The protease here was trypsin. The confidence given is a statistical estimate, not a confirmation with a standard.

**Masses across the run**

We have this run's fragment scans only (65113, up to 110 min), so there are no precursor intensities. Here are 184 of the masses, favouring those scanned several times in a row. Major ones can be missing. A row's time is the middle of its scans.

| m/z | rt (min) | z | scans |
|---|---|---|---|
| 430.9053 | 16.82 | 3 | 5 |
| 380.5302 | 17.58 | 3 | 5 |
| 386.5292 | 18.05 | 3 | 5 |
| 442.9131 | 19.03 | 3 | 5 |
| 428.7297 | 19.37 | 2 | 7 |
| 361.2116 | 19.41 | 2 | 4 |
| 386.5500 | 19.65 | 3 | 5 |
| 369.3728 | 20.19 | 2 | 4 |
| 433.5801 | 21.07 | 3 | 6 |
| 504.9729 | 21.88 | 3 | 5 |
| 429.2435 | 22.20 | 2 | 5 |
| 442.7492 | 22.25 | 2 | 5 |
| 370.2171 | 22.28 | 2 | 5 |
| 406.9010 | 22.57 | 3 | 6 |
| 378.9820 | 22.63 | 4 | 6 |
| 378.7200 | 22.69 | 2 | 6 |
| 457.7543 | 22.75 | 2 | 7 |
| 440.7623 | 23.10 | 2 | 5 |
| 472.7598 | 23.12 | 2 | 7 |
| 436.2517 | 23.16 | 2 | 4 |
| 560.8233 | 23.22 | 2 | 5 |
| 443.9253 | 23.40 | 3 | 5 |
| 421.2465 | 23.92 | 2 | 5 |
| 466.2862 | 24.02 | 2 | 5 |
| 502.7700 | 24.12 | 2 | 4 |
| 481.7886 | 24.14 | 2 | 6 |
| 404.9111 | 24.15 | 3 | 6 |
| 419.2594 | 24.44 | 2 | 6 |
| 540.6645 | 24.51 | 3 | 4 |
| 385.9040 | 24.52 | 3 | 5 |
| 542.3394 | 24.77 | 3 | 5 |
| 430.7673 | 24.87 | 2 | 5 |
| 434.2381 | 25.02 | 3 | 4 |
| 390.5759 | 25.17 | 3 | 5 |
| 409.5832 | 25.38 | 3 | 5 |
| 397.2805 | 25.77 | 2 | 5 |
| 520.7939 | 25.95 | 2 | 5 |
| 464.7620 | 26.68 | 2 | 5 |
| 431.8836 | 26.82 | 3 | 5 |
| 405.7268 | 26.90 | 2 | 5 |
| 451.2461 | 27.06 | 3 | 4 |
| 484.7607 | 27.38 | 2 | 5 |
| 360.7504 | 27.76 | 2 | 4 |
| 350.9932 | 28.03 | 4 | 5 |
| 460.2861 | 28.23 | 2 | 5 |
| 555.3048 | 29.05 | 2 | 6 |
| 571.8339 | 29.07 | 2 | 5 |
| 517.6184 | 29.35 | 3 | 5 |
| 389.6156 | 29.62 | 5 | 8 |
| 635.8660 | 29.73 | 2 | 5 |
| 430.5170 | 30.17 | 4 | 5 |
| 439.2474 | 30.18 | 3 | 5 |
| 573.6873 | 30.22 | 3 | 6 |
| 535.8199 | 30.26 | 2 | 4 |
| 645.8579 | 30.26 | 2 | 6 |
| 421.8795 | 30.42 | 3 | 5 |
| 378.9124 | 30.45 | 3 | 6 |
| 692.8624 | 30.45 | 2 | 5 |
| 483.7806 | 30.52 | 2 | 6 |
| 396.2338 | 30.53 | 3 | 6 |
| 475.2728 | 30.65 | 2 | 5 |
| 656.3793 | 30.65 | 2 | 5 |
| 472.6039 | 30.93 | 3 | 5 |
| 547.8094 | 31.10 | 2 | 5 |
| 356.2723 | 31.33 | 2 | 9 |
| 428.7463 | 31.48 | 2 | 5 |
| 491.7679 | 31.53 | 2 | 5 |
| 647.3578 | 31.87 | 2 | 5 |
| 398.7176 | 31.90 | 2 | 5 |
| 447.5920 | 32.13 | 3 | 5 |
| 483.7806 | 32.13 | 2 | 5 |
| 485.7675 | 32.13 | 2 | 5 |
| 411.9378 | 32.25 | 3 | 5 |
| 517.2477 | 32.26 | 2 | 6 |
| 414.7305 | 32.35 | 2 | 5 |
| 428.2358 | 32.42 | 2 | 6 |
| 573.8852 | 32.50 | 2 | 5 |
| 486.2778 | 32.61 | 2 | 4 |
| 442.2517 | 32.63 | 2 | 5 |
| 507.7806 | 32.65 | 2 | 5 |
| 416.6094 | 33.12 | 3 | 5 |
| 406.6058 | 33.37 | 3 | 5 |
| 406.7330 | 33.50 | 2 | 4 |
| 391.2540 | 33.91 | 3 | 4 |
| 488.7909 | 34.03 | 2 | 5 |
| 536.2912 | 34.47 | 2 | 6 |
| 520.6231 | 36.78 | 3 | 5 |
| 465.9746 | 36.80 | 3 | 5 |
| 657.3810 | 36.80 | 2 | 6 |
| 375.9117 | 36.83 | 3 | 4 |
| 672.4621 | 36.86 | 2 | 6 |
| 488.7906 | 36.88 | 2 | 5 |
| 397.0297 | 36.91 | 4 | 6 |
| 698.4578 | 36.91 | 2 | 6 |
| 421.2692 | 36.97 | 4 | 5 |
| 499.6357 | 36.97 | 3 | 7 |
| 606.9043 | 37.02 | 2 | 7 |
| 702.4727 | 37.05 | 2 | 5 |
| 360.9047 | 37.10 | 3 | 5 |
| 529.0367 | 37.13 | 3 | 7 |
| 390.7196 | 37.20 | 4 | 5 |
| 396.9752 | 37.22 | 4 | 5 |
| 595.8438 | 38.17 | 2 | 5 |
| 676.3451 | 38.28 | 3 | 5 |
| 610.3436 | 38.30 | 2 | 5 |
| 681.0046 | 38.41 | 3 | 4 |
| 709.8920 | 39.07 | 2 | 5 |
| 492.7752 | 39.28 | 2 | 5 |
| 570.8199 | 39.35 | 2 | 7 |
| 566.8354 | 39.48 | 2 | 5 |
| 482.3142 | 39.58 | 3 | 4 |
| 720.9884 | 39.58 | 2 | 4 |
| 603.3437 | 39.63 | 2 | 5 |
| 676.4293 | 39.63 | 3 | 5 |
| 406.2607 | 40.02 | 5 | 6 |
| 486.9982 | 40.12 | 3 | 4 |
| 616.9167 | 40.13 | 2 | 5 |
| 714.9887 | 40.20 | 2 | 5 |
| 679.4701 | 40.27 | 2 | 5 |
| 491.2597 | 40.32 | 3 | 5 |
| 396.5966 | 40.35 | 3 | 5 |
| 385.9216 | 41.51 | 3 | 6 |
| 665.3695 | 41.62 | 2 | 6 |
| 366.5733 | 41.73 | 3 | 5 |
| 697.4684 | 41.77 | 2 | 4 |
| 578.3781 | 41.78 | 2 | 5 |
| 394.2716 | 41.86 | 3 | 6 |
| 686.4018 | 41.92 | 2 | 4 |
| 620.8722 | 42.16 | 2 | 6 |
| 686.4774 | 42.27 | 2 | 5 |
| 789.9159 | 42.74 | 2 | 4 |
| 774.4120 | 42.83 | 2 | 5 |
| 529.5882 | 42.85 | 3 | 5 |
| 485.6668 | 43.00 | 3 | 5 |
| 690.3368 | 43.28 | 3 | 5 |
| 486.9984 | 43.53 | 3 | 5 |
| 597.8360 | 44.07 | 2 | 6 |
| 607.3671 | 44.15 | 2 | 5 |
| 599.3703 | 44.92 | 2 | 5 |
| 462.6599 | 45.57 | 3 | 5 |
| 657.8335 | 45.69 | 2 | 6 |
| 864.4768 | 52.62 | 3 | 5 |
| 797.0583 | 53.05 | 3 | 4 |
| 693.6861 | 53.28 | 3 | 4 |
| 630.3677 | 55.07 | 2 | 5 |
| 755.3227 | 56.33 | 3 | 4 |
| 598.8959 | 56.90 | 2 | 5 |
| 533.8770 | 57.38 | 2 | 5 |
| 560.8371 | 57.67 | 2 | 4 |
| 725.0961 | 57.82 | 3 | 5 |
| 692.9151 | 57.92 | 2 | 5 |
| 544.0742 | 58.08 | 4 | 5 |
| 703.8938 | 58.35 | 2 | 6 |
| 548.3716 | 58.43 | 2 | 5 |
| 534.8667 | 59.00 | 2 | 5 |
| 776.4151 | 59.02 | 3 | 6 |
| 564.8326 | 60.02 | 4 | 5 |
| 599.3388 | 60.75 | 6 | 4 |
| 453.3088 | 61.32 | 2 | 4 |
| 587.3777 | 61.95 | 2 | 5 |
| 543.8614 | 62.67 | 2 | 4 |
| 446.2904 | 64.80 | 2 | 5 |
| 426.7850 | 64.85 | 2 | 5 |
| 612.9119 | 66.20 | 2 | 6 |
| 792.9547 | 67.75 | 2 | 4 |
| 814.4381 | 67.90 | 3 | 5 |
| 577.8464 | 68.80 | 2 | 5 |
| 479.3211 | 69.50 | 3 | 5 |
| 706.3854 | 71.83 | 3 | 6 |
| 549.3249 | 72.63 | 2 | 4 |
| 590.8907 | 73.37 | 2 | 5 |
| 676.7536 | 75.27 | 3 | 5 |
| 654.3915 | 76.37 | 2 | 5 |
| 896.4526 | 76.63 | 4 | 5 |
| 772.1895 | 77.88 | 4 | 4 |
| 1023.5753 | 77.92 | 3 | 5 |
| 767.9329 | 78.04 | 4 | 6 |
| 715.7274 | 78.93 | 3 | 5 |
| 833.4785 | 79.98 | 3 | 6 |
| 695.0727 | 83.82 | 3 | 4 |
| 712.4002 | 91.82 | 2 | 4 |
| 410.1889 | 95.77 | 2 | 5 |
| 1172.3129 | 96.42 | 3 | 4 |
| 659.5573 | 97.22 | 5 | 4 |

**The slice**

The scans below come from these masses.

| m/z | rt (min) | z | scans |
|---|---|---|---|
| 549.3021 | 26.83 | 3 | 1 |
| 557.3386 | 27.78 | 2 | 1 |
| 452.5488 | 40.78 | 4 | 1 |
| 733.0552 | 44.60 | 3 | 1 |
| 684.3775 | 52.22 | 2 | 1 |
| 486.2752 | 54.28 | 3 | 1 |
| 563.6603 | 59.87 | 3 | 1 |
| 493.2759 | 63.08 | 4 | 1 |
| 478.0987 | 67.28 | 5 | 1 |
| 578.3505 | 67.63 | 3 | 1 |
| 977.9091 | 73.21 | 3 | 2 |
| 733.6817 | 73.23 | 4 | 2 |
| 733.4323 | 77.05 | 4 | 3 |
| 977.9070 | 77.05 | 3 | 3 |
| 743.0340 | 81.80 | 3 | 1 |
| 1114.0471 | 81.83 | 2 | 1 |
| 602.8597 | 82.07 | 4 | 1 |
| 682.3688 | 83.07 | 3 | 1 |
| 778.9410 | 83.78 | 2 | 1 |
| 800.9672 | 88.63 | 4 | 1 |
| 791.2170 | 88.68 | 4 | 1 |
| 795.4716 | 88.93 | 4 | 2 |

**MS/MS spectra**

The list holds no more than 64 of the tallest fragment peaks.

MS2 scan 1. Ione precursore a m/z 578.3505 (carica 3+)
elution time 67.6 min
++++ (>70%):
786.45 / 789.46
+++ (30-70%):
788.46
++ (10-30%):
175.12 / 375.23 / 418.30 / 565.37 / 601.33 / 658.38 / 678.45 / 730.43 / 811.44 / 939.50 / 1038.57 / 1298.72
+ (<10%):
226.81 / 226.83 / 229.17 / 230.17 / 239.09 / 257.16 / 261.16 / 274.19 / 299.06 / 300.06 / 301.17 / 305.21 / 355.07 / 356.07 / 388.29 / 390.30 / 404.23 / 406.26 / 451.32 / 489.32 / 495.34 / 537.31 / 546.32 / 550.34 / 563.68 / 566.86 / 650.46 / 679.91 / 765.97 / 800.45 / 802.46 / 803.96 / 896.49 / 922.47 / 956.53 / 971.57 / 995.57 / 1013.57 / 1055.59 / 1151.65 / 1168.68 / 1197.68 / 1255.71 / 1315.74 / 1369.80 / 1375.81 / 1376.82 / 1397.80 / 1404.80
ID: [TMTpro]-LFIVQARPETVR (prob. 0.99)
What each peak is: y1 175.12, y2-NH3 257.16, FI internal 261.16, y2 274.19, y5++ 301.17, tag ion 305.21, y3 375.23, a1 390.30, b1 418.30, b2 565.37, b7++ 566.86, y5 601.33, a3 650.46, y11++ 658.38, b3 678.45, b9++ 679.91, b10++ 730.43, y7-NH3 811.44, y8-NH3 939.50, y8 956.53, y9-NH3 1038.57, y9 1055.59, y10-NH3 1151.65, y10 1168.68, y11-NH3 1298.72, y11 1315.74

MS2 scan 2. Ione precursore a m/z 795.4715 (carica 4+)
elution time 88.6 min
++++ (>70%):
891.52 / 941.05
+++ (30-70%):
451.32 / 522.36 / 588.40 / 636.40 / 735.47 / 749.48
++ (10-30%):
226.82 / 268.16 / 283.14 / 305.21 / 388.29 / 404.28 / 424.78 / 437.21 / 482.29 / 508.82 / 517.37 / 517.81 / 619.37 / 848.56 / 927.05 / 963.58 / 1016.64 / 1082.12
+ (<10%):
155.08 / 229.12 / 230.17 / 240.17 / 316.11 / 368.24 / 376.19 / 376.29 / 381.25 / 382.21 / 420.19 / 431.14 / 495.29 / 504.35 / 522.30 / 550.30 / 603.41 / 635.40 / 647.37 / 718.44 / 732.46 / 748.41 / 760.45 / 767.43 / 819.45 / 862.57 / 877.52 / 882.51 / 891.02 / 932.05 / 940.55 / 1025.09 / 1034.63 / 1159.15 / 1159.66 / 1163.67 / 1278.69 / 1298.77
ID: [TMTpro]-VLAFLDAEDAK[TMTpro]VPANPGILNAK[TMTpro] (prob. 0.99)
What each peak is: PG internal 155.08, LD internal 229.12, VPA internal 268.16, PAN internal 283.14, tag ion 305.21, DAE internal 316.11, FLD internal 376.19, a1 376.29, PGIL internal 381.25, VPAN internal 382.21, b1 404.28, DAED internal 431.14, PANPG internal 437.21, y1 451.32, PGILN internal 495.29, y2-H2O 504.35, y7++ 508.82, b2 517.37, y2 522.36, PANPGI internal 550.30, b3 588.40, AK[TMTpro]V internal 603.41, y3-NH3 619.37, y3 636.40, DAK[TMTpro]V internal 718.44, y4-NH3 732.46, b4 735.47, EDAK[TMTpro] internal 748.41, y4 749.48, b5 848.56, y5 862.57, b11-H2O++ 882.51, b11++ 891.52, b12-H2O++ 932.05, b12++ 941.05, b6 963.58, y7 1016.64, b14++ 1025.09, b7 1034.63, b15++ 1082.12, b17++ 1159.15, b17++ isotope 1159.66, b8 1163.67, b9 1278.69, y10 1298.77

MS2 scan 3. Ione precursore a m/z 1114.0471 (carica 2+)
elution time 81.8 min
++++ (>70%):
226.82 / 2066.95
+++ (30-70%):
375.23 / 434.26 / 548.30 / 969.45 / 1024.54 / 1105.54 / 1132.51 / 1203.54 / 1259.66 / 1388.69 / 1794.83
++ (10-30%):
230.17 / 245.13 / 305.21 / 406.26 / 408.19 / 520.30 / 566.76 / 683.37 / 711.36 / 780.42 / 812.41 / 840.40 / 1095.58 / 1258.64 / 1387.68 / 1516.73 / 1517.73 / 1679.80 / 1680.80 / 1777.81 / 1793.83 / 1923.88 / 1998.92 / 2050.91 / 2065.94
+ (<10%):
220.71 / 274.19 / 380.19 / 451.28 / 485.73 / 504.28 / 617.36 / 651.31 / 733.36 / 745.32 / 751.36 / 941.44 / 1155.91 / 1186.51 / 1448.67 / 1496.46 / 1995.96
ID: [TMTpro]-ENYEEYAPFYLETVR (prob. 0.99)
What each peak is: PF internal 245.13, y2 274.19, tag ion 305.21, y3 375.23, a1 406.26, PFY internal 408.19, b1 434.26, y4 504.28, a2 520.30, b2 548.30, y5 617.36, a3 683.37, b3 711.36, PFYLET internal 751.36, y6 780.42, a4 812.41, b4 840.40, b5 969.45, y8 1024.54, y9 1095.58, precursor-NH3++ 1105.54, b6 1132.51, b7-NH3 1186.51, b7 1203.54, y10 1258.64, y11 1387.68, y12 1516.73, y12 isotope 1517.73, y13 1679.80, y13 isotope 1680.80, y14 1793.83

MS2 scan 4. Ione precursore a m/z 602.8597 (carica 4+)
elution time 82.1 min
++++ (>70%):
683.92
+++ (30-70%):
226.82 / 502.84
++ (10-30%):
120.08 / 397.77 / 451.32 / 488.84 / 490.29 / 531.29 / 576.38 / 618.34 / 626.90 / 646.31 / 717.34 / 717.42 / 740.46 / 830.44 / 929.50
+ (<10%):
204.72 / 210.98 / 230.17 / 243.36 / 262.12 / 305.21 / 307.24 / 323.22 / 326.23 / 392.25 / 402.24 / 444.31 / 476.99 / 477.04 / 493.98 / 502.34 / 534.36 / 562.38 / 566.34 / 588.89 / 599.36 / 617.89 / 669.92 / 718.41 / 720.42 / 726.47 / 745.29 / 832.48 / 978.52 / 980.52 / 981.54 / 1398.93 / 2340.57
ID: [TMTpro]-K[TMTpro]GPIFTNIVLADEINR (prob. 0.99)
What each peak is: Imm-F 120.08, tag ion 305.21, b2++ 397.77, y3 402.24, b4++ 502.84, y4 531.29, b5++ 576.38, b6-H2O++ 617.89, b6++ 626.90, y5 646.31, b7++ 683.92, b8++ 740.46, y7 830.44, y8 929.50

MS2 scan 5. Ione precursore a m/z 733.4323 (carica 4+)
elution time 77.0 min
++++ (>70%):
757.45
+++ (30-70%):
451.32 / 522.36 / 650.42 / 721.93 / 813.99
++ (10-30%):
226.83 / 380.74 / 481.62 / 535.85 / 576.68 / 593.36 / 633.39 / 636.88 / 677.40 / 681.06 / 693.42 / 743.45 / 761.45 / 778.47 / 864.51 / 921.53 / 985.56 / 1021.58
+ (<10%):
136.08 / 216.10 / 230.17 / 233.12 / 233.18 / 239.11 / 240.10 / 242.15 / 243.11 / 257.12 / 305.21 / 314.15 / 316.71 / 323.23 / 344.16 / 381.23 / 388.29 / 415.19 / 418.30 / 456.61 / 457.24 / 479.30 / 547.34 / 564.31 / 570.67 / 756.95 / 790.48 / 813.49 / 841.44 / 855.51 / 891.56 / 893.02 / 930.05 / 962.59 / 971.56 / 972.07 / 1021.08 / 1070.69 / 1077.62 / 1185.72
ID: [TMTpro]-K[TMTpro]GYINSLGALTGGQALQQAK[TMTpro] (prob. 0.90)
What each peak is: Imm-Y 136.08, TGG internal 216.10, LGA internal 242.15, GGQ internal 243.11, GQA internal 257.12, tag ion 305.21, GGQA internal 314.15, TGGQ internal 344.16, y1 451.32, b3++ 479.30, y2 522.36, b4++ 535.85, y3-NH3 633.39, y3 650.42, b9++ 756.95, y4-NH3 761.45, y4 778.47, b10++ 813.49, b11-NH3++ 855.51, y5 891.56, y6 962.59, b4 1070.69

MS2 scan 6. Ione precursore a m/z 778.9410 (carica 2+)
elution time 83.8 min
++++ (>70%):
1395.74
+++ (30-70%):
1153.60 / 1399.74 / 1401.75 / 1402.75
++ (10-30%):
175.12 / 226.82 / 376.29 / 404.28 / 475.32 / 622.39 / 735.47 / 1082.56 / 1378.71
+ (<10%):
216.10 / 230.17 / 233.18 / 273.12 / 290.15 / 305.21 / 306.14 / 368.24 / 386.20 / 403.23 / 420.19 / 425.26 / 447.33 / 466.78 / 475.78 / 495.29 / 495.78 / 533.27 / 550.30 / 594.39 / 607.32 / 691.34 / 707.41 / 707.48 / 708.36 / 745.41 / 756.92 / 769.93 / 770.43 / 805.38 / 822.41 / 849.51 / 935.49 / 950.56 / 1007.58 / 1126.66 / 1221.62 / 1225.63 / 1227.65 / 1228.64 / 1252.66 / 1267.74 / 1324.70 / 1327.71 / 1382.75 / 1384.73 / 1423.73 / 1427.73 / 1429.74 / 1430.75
ID: [TMTpro]-VAFINTGFLDR (prob. 0.99)
What each peak is: y1 175.12, NT internal 216.10, y2-NH3 273.12, y2 290.15, tag ion 305.21, TGF internal 306.14, a1 376.29, y3-NH3 386.20, y3 403.23, b1 404.28, NTGF internal 420.19, a2 447.33, b2 475.32, y4-NH3 533.27, y4 550.30, a3 594.39, y5 607.32, b3 622.39, y6-NH3 691.34, a4 707.48, y6 708.36, b4 735.47, precursor-H2O++ 769.93, precursor-NH3++ 770.43, y7-NH3 805.38, y7 822.41, b5 849.51, y8 935.49, b6 950.56, b7 1007.58, y9 1082.56, y10 1153.60, b9 1267.74, b10 1382.75

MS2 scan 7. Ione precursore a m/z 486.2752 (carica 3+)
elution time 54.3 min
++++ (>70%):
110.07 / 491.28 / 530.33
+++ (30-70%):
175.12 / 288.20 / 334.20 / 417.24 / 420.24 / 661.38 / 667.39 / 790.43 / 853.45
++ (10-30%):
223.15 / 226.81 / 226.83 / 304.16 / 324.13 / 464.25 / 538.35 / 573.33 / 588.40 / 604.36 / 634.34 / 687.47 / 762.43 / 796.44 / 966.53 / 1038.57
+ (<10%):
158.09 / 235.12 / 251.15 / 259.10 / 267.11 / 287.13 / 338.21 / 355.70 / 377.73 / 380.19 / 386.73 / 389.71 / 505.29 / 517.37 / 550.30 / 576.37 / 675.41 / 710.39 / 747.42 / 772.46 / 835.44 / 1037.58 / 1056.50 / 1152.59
ID: [TMTpro]-DALGEHILER (prob. 0.99)
What each peak is: Imm-H 110.07, y1-NH3 158.09, y1 175.12, HI-CO internal 223.15, HI internal 251.15, EH internal 267.11, y2-NH3 287.13, y2 304.16, GEH internal 324.13, y5++ 334.20, EHI internal 380.19, y6-H2O++ 389.71, y3 417.24, b1 420.24, b6++ 464.25, b2 491.28, y4 530.33, a3 576.37, b3 604.36, b4 661.38, y5 667.39, a5 762.43, b5 790.43, y6 796.44, y7-H2O 835.44, y7 853.45, y8 966.53, y9 1037.58
Another precursor seems to contribute: [TMTpro]-LVAVPHSK[TMTpro] (3+), giving b2 517.37, y2 538.35, b3 588.40, y3 675.41, b4 687.47, y4 772.46

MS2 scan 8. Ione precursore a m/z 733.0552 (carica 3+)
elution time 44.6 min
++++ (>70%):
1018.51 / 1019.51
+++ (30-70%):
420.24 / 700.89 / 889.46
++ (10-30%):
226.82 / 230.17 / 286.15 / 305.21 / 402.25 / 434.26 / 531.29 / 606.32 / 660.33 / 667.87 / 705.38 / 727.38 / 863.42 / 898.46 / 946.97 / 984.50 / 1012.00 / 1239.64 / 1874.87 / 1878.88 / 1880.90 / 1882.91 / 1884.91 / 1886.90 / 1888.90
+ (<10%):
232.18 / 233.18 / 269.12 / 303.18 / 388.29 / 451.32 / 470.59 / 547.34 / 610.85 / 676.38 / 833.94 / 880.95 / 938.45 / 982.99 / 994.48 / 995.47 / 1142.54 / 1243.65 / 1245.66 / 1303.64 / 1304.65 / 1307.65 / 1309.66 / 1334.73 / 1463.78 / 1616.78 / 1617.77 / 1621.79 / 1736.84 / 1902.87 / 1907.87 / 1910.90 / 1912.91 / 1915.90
ID: [TMTpro]-DWQENK[TMTpro]QEEVQR (prob. 0.99)
What each peak is: y2-NH3 286.15, y2 303.18, tag ion 305.21, y3 402.25, b1 420.24, y4 531.29, b2 606.32, y7++ 610.85, y5 660.33, y8++ 667.87, b6++ 705.38, precursor-NH3+++ 727.38, b8++ 833.94, b4 863.42, y11-NH3++ 880.95, y11++ 889.46, b9++ 898.46, y8 1334.73, y9 1463.78

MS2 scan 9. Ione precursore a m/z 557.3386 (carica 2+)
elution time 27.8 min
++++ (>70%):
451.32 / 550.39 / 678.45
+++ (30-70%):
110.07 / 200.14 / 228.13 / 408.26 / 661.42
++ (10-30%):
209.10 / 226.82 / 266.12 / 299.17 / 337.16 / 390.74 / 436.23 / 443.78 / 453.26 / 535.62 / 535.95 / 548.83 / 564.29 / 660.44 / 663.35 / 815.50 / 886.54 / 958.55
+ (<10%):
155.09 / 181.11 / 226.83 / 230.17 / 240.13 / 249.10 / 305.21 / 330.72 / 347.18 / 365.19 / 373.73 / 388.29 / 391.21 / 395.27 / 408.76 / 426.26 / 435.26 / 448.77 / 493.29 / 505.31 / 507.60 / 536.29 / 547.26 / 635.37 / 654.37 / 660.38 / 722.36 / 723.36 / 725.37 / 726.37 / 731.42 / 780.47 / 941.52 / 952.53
ID: NIAHQVK[TMTpro] (prob. 0.95)
What each peak is: Imm-H 110.07, AH-CO internal 181.11, a2 200.14, AH internal 209.10, b2 228.13, HQ internal 266.12, b3 299.17, tag ion 305.21, AHQ internal 337.16, HQV internal 365.19, y4++ 408.26, y5-NH3++ 435.26, b4 436.23, y5++ 443.78, y1 451.32, a5 536.29, b5-NH3 547.26, precursor-NH3++ 548.83, y2 550.39, b5 564.29, y3-H2O 660.44, y3-NH3 661.42, b6 663.35, y3 678.45, y4 815.50, y5 886.54

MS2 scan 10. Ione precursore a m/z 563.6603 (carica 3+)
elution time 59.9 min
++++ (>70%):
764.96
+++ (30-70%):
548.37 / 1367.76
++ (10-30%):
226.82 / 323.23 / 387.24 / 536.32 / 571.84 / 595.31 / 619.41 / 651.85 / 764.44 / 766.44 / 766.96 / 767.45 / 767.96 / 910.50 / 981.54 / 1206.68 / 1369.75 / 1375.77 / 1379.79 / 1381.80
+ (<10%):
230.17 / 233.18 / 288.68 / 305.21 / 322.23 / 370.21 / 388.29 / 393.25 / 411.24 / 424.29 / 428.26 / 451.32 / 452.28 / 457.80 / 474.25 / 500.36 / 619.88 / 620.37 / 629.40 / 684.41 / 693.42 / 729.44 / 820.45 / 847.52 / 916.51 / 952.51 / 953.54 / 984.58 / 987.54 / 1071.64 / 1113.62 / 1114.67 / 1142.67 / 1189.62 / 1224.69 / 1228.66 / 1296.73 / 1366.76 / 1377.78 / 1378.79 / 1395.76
ID: [TMTpro]-RDEQNLELVLR (prob. 0.90)
What each peak is: b2++ 288.68, tag ion 305.21, b5++ 474.25, y4 500.36, b7++ 595.31, y5 629.40, b8++ 651.85, y8 984.58, y9 1113.62, b7 1189.62, y10 1228.66

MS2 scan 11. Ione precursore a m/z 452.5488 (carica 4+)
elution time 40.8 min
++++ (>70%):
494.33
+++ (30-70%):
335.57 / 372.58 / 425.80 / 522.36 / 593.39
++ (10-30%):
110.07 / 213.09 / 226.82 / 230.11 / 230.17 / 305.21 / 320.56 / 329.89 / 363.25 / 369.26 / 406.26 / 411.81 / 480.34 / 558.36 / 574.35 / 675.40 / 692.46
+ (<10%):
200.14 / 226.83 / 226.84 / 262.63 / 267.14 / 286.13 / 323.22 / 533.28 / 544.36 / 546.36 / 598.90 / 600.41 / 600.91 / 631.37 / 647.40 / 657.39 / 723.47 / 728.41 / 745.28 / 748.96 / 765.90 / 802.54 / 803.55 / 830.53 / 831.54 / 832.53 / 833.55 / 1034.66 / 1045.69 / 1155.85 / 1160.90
ID: [TMTpro]-K[TMTpro]IHQVAAK[TMTpro] (prob. 0.99)
What each peak is: Imm-H 110.07, tag ion 305.21, b3+++ 329.89, b1++ 369.26, b4+++ 372.58, b2++ 425.80, b3++ 494.33, y2 522.36, b4++ 558.36, y3 593.39, y4 692.46

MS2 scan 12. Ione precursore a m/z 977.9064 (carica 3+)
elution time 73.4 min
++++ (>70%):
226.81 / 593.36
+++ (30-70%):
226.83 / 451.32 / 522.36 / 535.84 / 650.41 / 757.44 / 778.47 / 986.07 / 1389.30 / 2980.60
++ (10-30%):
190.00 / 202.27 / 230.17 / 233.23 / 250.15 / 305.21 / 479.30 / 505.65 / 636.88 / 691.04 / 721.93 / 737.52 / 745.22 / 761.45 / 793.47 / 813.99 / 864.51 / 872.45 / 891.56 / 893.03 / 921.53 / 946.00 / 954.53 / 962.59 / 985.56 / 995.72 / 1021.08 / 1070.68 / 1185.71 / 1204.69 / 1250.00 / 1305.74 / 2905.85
Compared with scan 5, the neutral mass is about 1.00 Da heavier. Shared peaks include that scan's b4, b4++, y1, y2, y3, y4, y5 and y6. Moved by the same mass, divided by the ion's charge: that scan's b9++ to 757.44, b10++ to 813.99.
ID: [TMTpro]-K[TMTpro]GYIN[Deamidated]SLGALTGGQALQQAK[TMTpro] (prob. 0.99)
What each peak is: tag ion 305.21, y1 451.32, b3++ 479.30, y2 522.36, b4++ 535.84, b5++ 593.36, b6++ 636.88, y3 650.41, b8++ 721.93, b1 737.52, b9++ 757.44, y4-NH3 761.45, y4 778.47, b10++ 813.99, b11++ 864.51, y5 891.56, b12++ 893.03, b13++ 921.53, y6 962.59, b14++ 985.56, b14++ isotope 986.07, b15++ 1021.08, b4 1070.68, b5 1185.71, y9 1204.69, y10 1305.74

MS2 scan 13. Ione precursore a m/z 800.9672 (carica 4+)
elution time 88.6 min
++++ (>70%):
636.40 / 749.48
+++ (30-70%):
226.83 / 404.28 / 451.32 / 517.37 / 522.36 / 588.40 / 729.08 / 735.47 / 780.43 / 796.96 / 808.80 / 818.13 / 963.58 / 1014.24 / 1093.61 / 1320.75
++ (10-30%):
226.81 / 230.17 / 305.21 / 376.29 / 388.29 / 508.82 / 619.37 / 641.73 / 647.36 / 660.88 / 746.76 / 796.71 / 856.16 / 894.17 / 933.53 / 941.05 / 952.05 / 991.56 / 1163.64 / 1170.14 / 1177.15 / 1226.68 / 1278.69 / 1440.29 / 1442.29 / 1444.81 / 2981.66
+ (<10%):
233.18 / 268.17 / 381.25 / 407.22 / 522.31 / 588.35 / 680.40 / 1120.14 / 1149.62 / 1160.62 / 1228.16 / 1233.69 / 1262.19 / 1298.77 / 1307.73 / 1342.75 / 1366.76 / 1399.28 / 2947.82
ID: none found

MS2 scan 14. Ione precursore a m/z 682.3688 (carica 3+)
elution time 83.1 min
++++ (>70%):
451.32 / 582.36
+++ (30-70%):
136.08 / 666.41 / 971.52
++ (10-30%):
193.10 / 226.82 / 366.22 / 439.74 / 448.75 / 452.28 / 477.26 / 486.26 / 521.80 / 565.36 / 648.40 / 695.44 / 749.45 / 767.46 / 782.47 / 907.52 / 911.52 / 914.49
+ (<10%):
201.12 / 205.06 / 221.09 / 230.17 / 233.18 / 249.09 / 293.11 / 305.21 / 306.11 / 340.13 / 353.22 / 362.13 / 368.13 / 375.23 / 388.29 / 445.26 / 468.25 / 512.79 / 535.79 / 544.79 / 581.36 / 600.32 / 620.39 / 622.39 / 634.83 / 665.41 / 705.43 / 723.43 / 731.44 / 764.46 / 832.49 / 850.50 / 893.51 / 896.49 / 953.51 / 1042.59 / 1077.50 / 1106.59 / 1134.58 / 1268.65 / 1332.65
ID: [TMTpro]-FLTTM[Oxidation]GYESLMK[TMTpro] (prob. 0.99)
What each peak is: Imm-Y 136.08, GY-CO internal 193.10, SL internal 201.12, M[Oxidation]G internal 205.06, GY internal 221.09, TM[Oxidation] internal 249.09, YE internal 293.11, tag ion 305.21, TM[Oxidation]G internal 306.11, M[Oxidation]GY internal 368.13, y1 451.32, b1 452.28, b2 565.36, y2 582.36, b3-H2O 648.40, b3 666.41, y3 695.44, b4-H2O 749.45, y4-H2O 764.46, b4 767.46, y4 782.47, b5-CH4SO 850.50, y5-H2O 893.51, b5-H2O 896.49, b6-CH4SO 907.52, y5 911.52, b5 914.49, b6-H2O 953.51, b6 971.52, a7 1106.59, b7 1134.58, b9-H2O 1332.65

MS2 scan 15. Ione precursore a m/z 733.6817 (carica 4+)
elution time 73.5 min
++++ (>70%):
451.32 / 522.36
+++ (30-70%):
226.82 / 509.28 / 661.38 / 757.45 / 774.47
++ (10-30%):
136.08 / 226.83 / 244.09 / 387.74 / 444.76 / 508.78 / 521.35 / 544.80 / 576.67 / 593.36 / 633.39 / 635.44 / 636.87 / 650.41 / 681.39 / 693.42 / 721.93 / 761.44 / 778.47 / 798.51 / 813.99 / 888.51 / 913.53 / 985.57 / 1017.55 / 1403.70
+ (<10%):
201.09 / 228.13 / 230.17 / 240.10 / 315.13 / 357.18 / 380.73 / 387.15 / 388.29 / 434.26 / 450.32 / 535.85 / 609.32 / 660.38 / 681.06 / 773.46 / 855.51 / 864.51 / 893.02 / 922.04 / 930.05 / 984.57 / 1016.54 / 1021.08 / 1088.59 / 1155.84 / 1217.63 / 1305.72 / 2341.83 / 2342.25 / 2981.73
The same neutral mass as scan 12, at another charge and at about the same time. Shared peaks include scan 12's b11++, b12++, b14++, b15++, y1, y2, y3 and y4.
ID: [TMTpro]-K[TMTpro]GYIN[Deamidated]SLGALTGGQALQQAK[TMTpro] (prob. 0.99)
What each peak is: Imm-Y 136.08, y1 451.32, y2 522.36, b4++ 535.85, b5++ 593.36, y3-NH3 633.39, b6++ 636.87, y3 650.41, b7++ 693.42, b8++ 721.93, b9++ 757.45, y4-NH3 761.44, y4 778.47, b10++ 813.99, b11-H2O++ 855.51, b11++ 864.51, b12++ 893.02, b14++ 985.57, b15++ 1021.08

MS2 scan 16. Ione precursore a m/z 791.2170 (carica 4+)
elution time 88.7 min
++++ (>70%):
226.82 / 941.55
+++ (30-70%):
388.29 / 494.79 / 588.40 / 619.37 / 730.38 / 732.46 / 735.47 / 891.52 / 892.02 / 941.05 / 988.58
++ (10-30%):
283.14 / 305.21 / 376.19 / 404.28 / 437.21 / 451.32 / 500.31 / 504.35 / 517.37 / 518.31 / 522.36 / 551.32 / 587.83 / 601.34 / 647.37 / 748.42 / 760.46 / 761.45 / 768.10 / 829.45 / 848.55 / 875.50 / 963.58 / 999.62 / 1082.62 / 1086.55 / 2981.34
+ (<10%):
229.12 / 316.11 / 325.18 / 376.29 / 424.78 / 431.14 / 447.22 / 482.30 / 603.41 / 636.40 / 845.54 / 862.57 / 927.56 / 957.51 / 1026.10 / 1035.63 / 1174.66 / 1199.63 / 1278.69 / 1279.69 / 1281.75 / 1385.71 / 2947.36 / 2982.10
ID: no reliable match

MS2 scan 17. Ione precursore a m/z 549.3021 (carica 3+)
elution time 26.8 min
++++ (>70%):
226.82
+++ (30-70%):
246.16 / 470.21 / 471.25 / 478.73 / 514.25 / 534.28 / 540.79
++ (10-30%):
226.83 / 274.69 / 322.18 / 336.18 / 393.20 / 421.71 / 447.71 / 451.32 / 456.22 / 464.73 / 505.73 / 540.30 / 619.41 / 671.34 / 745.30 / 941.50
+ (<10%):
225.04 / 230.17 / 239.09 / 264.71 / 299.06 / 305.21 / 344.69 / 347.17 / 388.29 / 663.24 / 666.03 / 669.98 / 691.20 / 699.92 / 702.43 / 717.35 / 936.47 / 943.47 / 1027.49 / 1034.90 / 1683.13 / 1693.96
ID: [TMTpro]-DNHNGNAAPK[TMTpro] (prob. 0.99)
What each peak is: y2++ 274.69, tag ion 305.21, b3++ 336.18, b4++ 393.20, b5++ 421.71, y1 451.32, b6-NH3++ 470.21, b6++ 478.73, b7-NH3++ 505.73, b7++ 514.25, b2 534.28, y3 619.41, b3 671.34, b7 1027.49

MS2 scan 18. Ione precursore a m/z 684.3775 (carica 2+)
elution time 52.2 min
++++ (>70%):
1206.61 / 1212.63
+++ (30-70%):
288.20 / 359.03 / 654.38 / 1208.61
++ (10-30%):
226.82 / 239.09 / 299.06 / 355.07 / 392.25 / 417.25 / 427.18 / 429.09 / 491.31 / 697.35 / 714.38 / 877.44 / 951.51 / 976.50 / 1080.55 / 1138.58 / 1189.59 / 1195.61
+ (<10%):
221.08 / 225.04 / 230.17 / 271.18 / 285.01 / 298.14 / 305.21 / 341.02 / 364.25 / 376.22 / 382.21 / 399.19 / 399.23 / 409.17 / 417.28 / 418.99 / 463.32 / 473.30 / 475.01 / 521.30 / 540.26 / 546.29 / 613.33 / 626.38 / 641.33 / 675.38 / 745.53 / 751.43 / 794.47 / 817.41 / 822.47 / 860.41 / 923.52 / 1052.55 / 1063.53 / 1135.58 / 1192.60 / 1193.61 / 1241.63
ID: [TMTpro]-SVYPAEEIR (prob. 0.99)
What each peak is: y2-NH3 271.18, y2 288.20, PAE internal 298.14, tag ion 305.21, a1 364.25, b1 392.25, y3-H2O 399.23, y3 417.25, PAEE internal 427.18, a2 463.32, b2-H2O 473.30, b2 491.31, PAEEI internal 540.26, y4 546.29, a3 626.38, b3 654.38, precursor-H2O++ 675.38, y6-NH3 697.35, y6 714.38, b4 751.43, a5 794.47, b5 822.47, y7-NH3 860.41, y7 877.44, a6 923.52, b6 951.51, y8 976.50, a7 1052.55, b7 1080.55

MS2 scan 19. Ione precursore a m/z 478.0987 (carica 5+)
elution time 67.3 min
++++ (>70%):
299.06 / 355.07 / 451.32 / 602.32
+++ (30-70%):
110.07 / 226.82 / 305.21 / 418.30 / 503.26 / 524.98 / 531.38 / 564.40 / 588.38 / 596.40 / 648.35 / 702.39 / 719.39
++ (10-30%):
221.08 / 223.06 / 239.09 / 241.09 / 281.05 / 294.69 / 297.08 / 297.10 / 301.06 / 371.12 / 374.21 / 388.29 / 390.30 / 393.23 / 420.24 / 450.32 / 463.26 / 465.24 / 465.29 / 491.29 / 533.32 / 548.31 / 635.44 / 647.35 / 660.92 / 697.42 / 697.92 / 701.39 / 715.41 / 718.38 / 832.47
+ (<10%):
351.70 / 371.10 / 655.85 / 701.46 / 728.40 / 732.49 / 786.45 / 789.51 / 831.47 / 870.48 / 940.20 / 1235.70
ID: [TMTpro]-LLLK[TMTpro]DEHDLIHK[TMTpro] (prob. 0.99)
What each peak is: Imm-H 110.07, y2++ 294.69, tag ion 305.21, a1 390.30, b1 418.30, y1 451.32, y5++ 465.29, b8+++ 524.98, b2 531.38, y2 588.38, b5++ 596.40, y8++ 655.85, b6++ 660.92, y3 701.46
Another precursor seems to contribute: [TMTpro]-DIDALVEQAR (3+), giving y3 374.21, y4 503.26, b2 533.32, y5 602.32, b3 648.35, y6 715.41, b4 719.39, b5 832.47

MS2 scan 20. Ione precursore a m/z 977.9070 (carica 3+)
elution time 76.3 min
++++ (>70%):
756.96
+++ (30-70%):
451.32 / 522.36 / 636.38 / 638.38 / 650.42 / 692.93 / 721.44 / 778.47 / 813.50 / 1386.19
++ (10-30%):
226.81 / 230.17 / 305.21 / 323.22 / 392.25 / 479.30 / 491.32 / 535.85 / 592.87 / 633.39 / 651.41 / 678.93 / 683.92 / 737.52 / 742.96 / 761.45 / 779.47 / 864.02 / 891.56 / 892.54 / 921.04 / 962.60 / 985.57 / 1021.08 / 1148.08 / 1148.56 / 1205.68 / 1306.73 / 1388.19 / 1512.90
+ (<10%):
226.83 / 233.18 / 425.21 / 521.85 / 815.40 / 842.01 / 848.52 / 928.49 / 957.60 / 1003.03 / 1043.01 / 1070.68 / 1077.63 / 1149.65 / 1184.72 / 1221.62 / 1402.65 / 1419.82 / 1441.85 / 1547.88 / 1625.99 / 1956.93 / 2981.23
The same neutral mass as scan 15, in a different charge state, but 3 min later. A modification may sit on another residue here, which would move the fragments between the two sites. Recurring here: that scan's b4++, b14++, b15++, y1, y2, y3 and y4.
ID: [TMTpro]-K[TMTpro]GYINSLGALTGGQ[Deamidated]ALQQAK[TMTpro] (prob. 0.99)
What each peak is: tag ion 305.21, y1 451.32, b3++ 479.30, y2 522.36, b4++ 535.85, b5++ 592.87, y3-NH3 633.39, b6++ 636.38, y3 650.42, b7-H2O++ 683.92, b7++ 692.93, b8++ 721.44, b1 737.52, b9++ 756.96, y4-NH3 761.45, y4 778.47, b10++ 813.50, b11++ 864.02, y5 891.56, b13++ 921.04, b3 957.60, y6 962.60, b14++ 985.57, b15++ 1021.08, b4 1070.68, b16++ 1077.63, b5 1184.72, y9 1205.68, y10 1306.73, y11 1419.82, b9 1512.90, y13 1547.88, b10 1625.99

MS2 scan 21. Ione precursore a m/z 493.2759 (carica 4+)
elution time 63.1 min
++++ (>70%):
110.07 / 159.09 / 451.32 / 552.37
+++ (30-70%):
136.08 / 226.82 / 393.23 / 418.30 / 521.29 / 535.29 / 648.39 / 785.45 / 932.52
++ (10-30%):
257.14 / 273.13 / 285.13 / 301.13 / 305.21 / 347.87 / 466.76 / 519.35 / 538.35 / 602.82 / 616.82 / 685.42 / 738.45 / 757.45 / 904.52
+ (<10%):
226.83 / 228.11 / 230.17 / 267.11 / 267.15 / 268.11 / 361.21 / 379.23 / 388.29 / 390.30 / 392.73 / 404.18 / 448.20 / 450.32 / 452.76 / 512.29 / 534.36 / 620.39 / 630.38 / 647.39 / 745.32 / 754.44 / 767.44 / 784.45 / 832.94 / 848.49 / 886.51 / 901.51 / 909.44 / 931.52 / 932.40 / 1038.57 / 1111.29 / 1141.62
ID: [TMTpro]-LTEHFHYWTK[TMTpro] (prob. 0.99)
What each peak is: Imm-H 110.07, Imm-Y 136.08, Imm-W 159.09, HF-CO internal 257.14, EH internal 267.11, HY-CO internal 273.13, HF internal 285.13, HY internal 301.13, tag ion 305.21, y3-NH3++ 361.21, a1 390.30, b4++ 393.23, b1 418.30, FHY internal 448.20, y1 451.32, b5++ 466.76, b2 519.35, y2-H2O 534.36, b6++ 535.29, y2 552.37, b7++ 616.82, a3 620.39, b3-H2O 630.38, b3 648.39, y3 738.45, a4 757.45, b4-H2O 767.44, b4 785.45, y4 901.51, a5 904.52, b5 932.52, y5 1038.57

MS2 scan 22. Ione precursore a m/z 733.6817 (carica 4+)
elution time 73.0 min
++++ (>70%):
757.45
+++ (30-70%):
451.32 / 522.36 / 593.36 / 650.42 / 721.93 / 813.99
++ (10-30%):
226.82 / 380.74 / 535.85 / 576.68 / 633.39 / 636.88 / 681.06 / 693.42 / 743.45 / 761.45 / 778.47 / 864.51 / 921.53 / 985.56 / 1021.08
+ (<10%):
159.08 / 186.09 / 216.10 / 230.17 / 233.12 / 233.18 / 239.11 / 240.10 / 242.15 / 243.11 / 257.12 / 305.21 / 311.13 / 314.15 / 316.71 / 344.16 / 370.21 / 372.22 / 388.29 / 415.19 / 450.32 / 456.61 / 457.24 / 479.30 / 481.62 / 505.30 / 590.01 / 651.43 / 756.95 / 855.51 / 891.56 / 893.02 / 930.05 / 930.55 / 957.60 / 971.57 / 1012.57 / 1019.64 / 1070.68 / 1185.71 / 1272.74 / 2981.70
The same precursor as scan 15. Shared peaks include that scan's b11++, b12++, b14++, b15++, y1, y2, y3 and y4.
ID: [TMTpro]-K[TMTpro]GYIN[Deamidated]SLGALTGGQALQQAK[TMTpro] (prob. 0.99)
What each peak is: TG internal 159.08, GQ internal 186.09, TGG internal 216.10, LQ internal 242.15, GGQ internal 243.11, QQ internal 257.12, tag ion 305.21, GGQA internal 314.15, TGGQ internal 344.16, LQQ internal 370.21, y1 451.32, b3++ 479.30, y2 522.36, b4++ 535.85, b5++ 593.36, y3-NH3 633.39, b6++ 636.88, y3 650.42, b7++ 693.42, b8++ 721.93, b9++ 757.45, y4-NH3 761.45, y4 778.47, b10++ 813.99, b11-H2O++ 855.51, b11++ 864.51, y5 891.56, b12++ 893.02, b13++ 921.53, b3 957.60, b14++ 985.56, b15-NH3++ 1012.57, b15++ 1021.08, b4 1070.68, b5 1185.71, b6 1272.74

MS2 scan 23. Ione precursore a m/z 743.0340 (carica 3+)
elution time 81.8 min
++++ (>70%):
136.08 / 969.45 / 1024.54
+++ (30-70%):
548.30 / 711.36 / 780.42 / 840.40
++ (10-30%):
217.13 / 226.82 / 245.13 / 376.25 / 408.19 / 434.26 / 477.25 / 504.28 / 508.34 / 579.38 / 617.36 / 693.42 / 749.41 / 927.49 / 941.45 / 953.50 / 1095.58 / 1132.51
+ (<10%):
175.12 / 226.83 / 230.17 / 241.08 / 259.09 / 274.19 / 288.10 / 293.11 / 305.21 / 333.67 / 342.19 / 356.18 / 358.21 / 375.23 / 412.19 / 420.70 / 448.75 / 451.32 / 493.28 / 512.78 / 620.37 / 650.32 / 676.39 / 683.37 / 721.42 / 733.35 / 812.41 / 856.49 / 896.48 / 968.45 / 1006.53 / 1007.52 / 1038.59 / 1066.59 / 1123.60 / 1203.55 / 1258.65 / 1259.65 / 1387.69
The same neutral mass as scan 3, in a different charge state and at about the same time. Shared peaks include that scan's y3, y4, y5, y6, y8, y9, y10 and y11.
ID: [TMTpro]-ENYEEYAPFYLETVR (prob. 0.99)
What each peak is: Imm-Y 136.08, y1 175.12, PF-CO internal 217.13, EE-H2O internal 241.08, PF internal 245.13, EE internal 259.09, y2 274.19, YE internal 293.11, tag ion 305.21, y3-NH3 358.21, y3 375.23, PFY internal 408.19, b1 434.26, y4 504.28, y8++ 512.78, b2 548.30, y5 617.36, PFYLE internal 650.32, a3 683.37, b3 711.36, y6 780.42, a4 812.41, b4 840.40, y7 927.49, a5 941.45, b5 969.45, y8-H2O 1006.53, y8-NH3 1007.52, y8 1024.54, y9 1095.58, b6 1132.51, b7 1203.55, y10 1258.65, y11 1387.69
Another precursor seems to contribute: [TMTpro]-APFEFGLGM[Oxidation]TYNAGK[TMTpro] (3+), giving y1 451.32, y2 508.34, y3 579.38, b3 620.37, y4 693.42, b4 749.41, y5 856.49, b5 896.48, b6 953.50, b7 1066.59, b8 1123.60

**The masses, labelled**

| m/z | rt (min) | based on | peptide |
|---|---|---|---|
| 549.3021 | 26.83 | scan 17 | [TMTpro]-DNHNGNAAPK[TMTpro] |
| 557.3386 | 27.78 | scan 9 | NIAHQVK[TMTpro] |
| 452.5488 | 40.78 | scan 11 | [TMTpro]-K[TMTpro]IHQVAAK[TMTpro] |
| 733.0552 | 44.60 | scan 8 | [TMTpro]-DWQENK[TMTpro]QEEVQR |
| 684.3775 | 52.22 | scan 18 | [TMTpro]-SVYPAEEIR |
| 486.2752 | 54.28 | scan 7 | [TMTpro]-DALGEHILER |
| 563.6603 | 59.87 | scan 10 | [TMTpro]-RDEQNLELVLR |
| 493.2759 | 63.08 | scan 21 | [TMTpro]-LTEHFHYWTK[TMTpro] |
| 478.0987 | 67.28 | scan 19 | [TMTpro]-LLLK[TMTpro]DEHDLIHK[TMTpro] |
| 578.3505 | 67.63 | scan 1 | [TMTpro]-LFIVQARPETVR |
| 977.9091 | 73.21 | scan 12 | [TMTpro]-K[TMTpro]GYIN[Deamidated]SLGALTGGQALQQAK[TMTpro] |
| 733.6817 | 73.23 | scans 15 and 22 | [TMTpro]-K[TMTpro]GYIN[Deamidated]SLGALTGGQALQQAK[TMTpro] |
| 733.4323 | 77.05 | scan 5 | [TMTpro]-K[TMTpro]GYINSLGALTGGQALQQAK[TMTpro] |
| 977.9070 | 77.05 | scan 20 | [TMTpro]-K[TMTpro]GYINSLGALTGGQ[Deamidated]ALQQAK[TMTpro] |
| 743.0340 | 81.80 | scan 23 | [TMTpro]-ENYEEYAPFYLETVR |
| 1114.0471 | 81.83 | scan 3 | [TMTpro]-ENYEEYAPFYLETVR |
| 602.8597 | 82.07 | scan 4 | [TMTpro]-K[TMTpro]GPIFTNIVLADEINR |
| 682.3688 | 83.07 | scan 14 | [TMTpro]-FLTTM[Oxidation]GYESLMK[TMTpro] |
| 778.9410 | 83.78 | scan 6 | [TMTpro]-VAFINTGFLDR |
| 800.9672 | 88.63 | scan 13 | unknown |
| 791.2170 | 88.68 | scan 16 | unknown |
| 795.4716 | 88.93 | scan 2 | [TMTpro]-VLAFLDAEDAK[TMTpro]VPANPGILNAK[TMTpro] |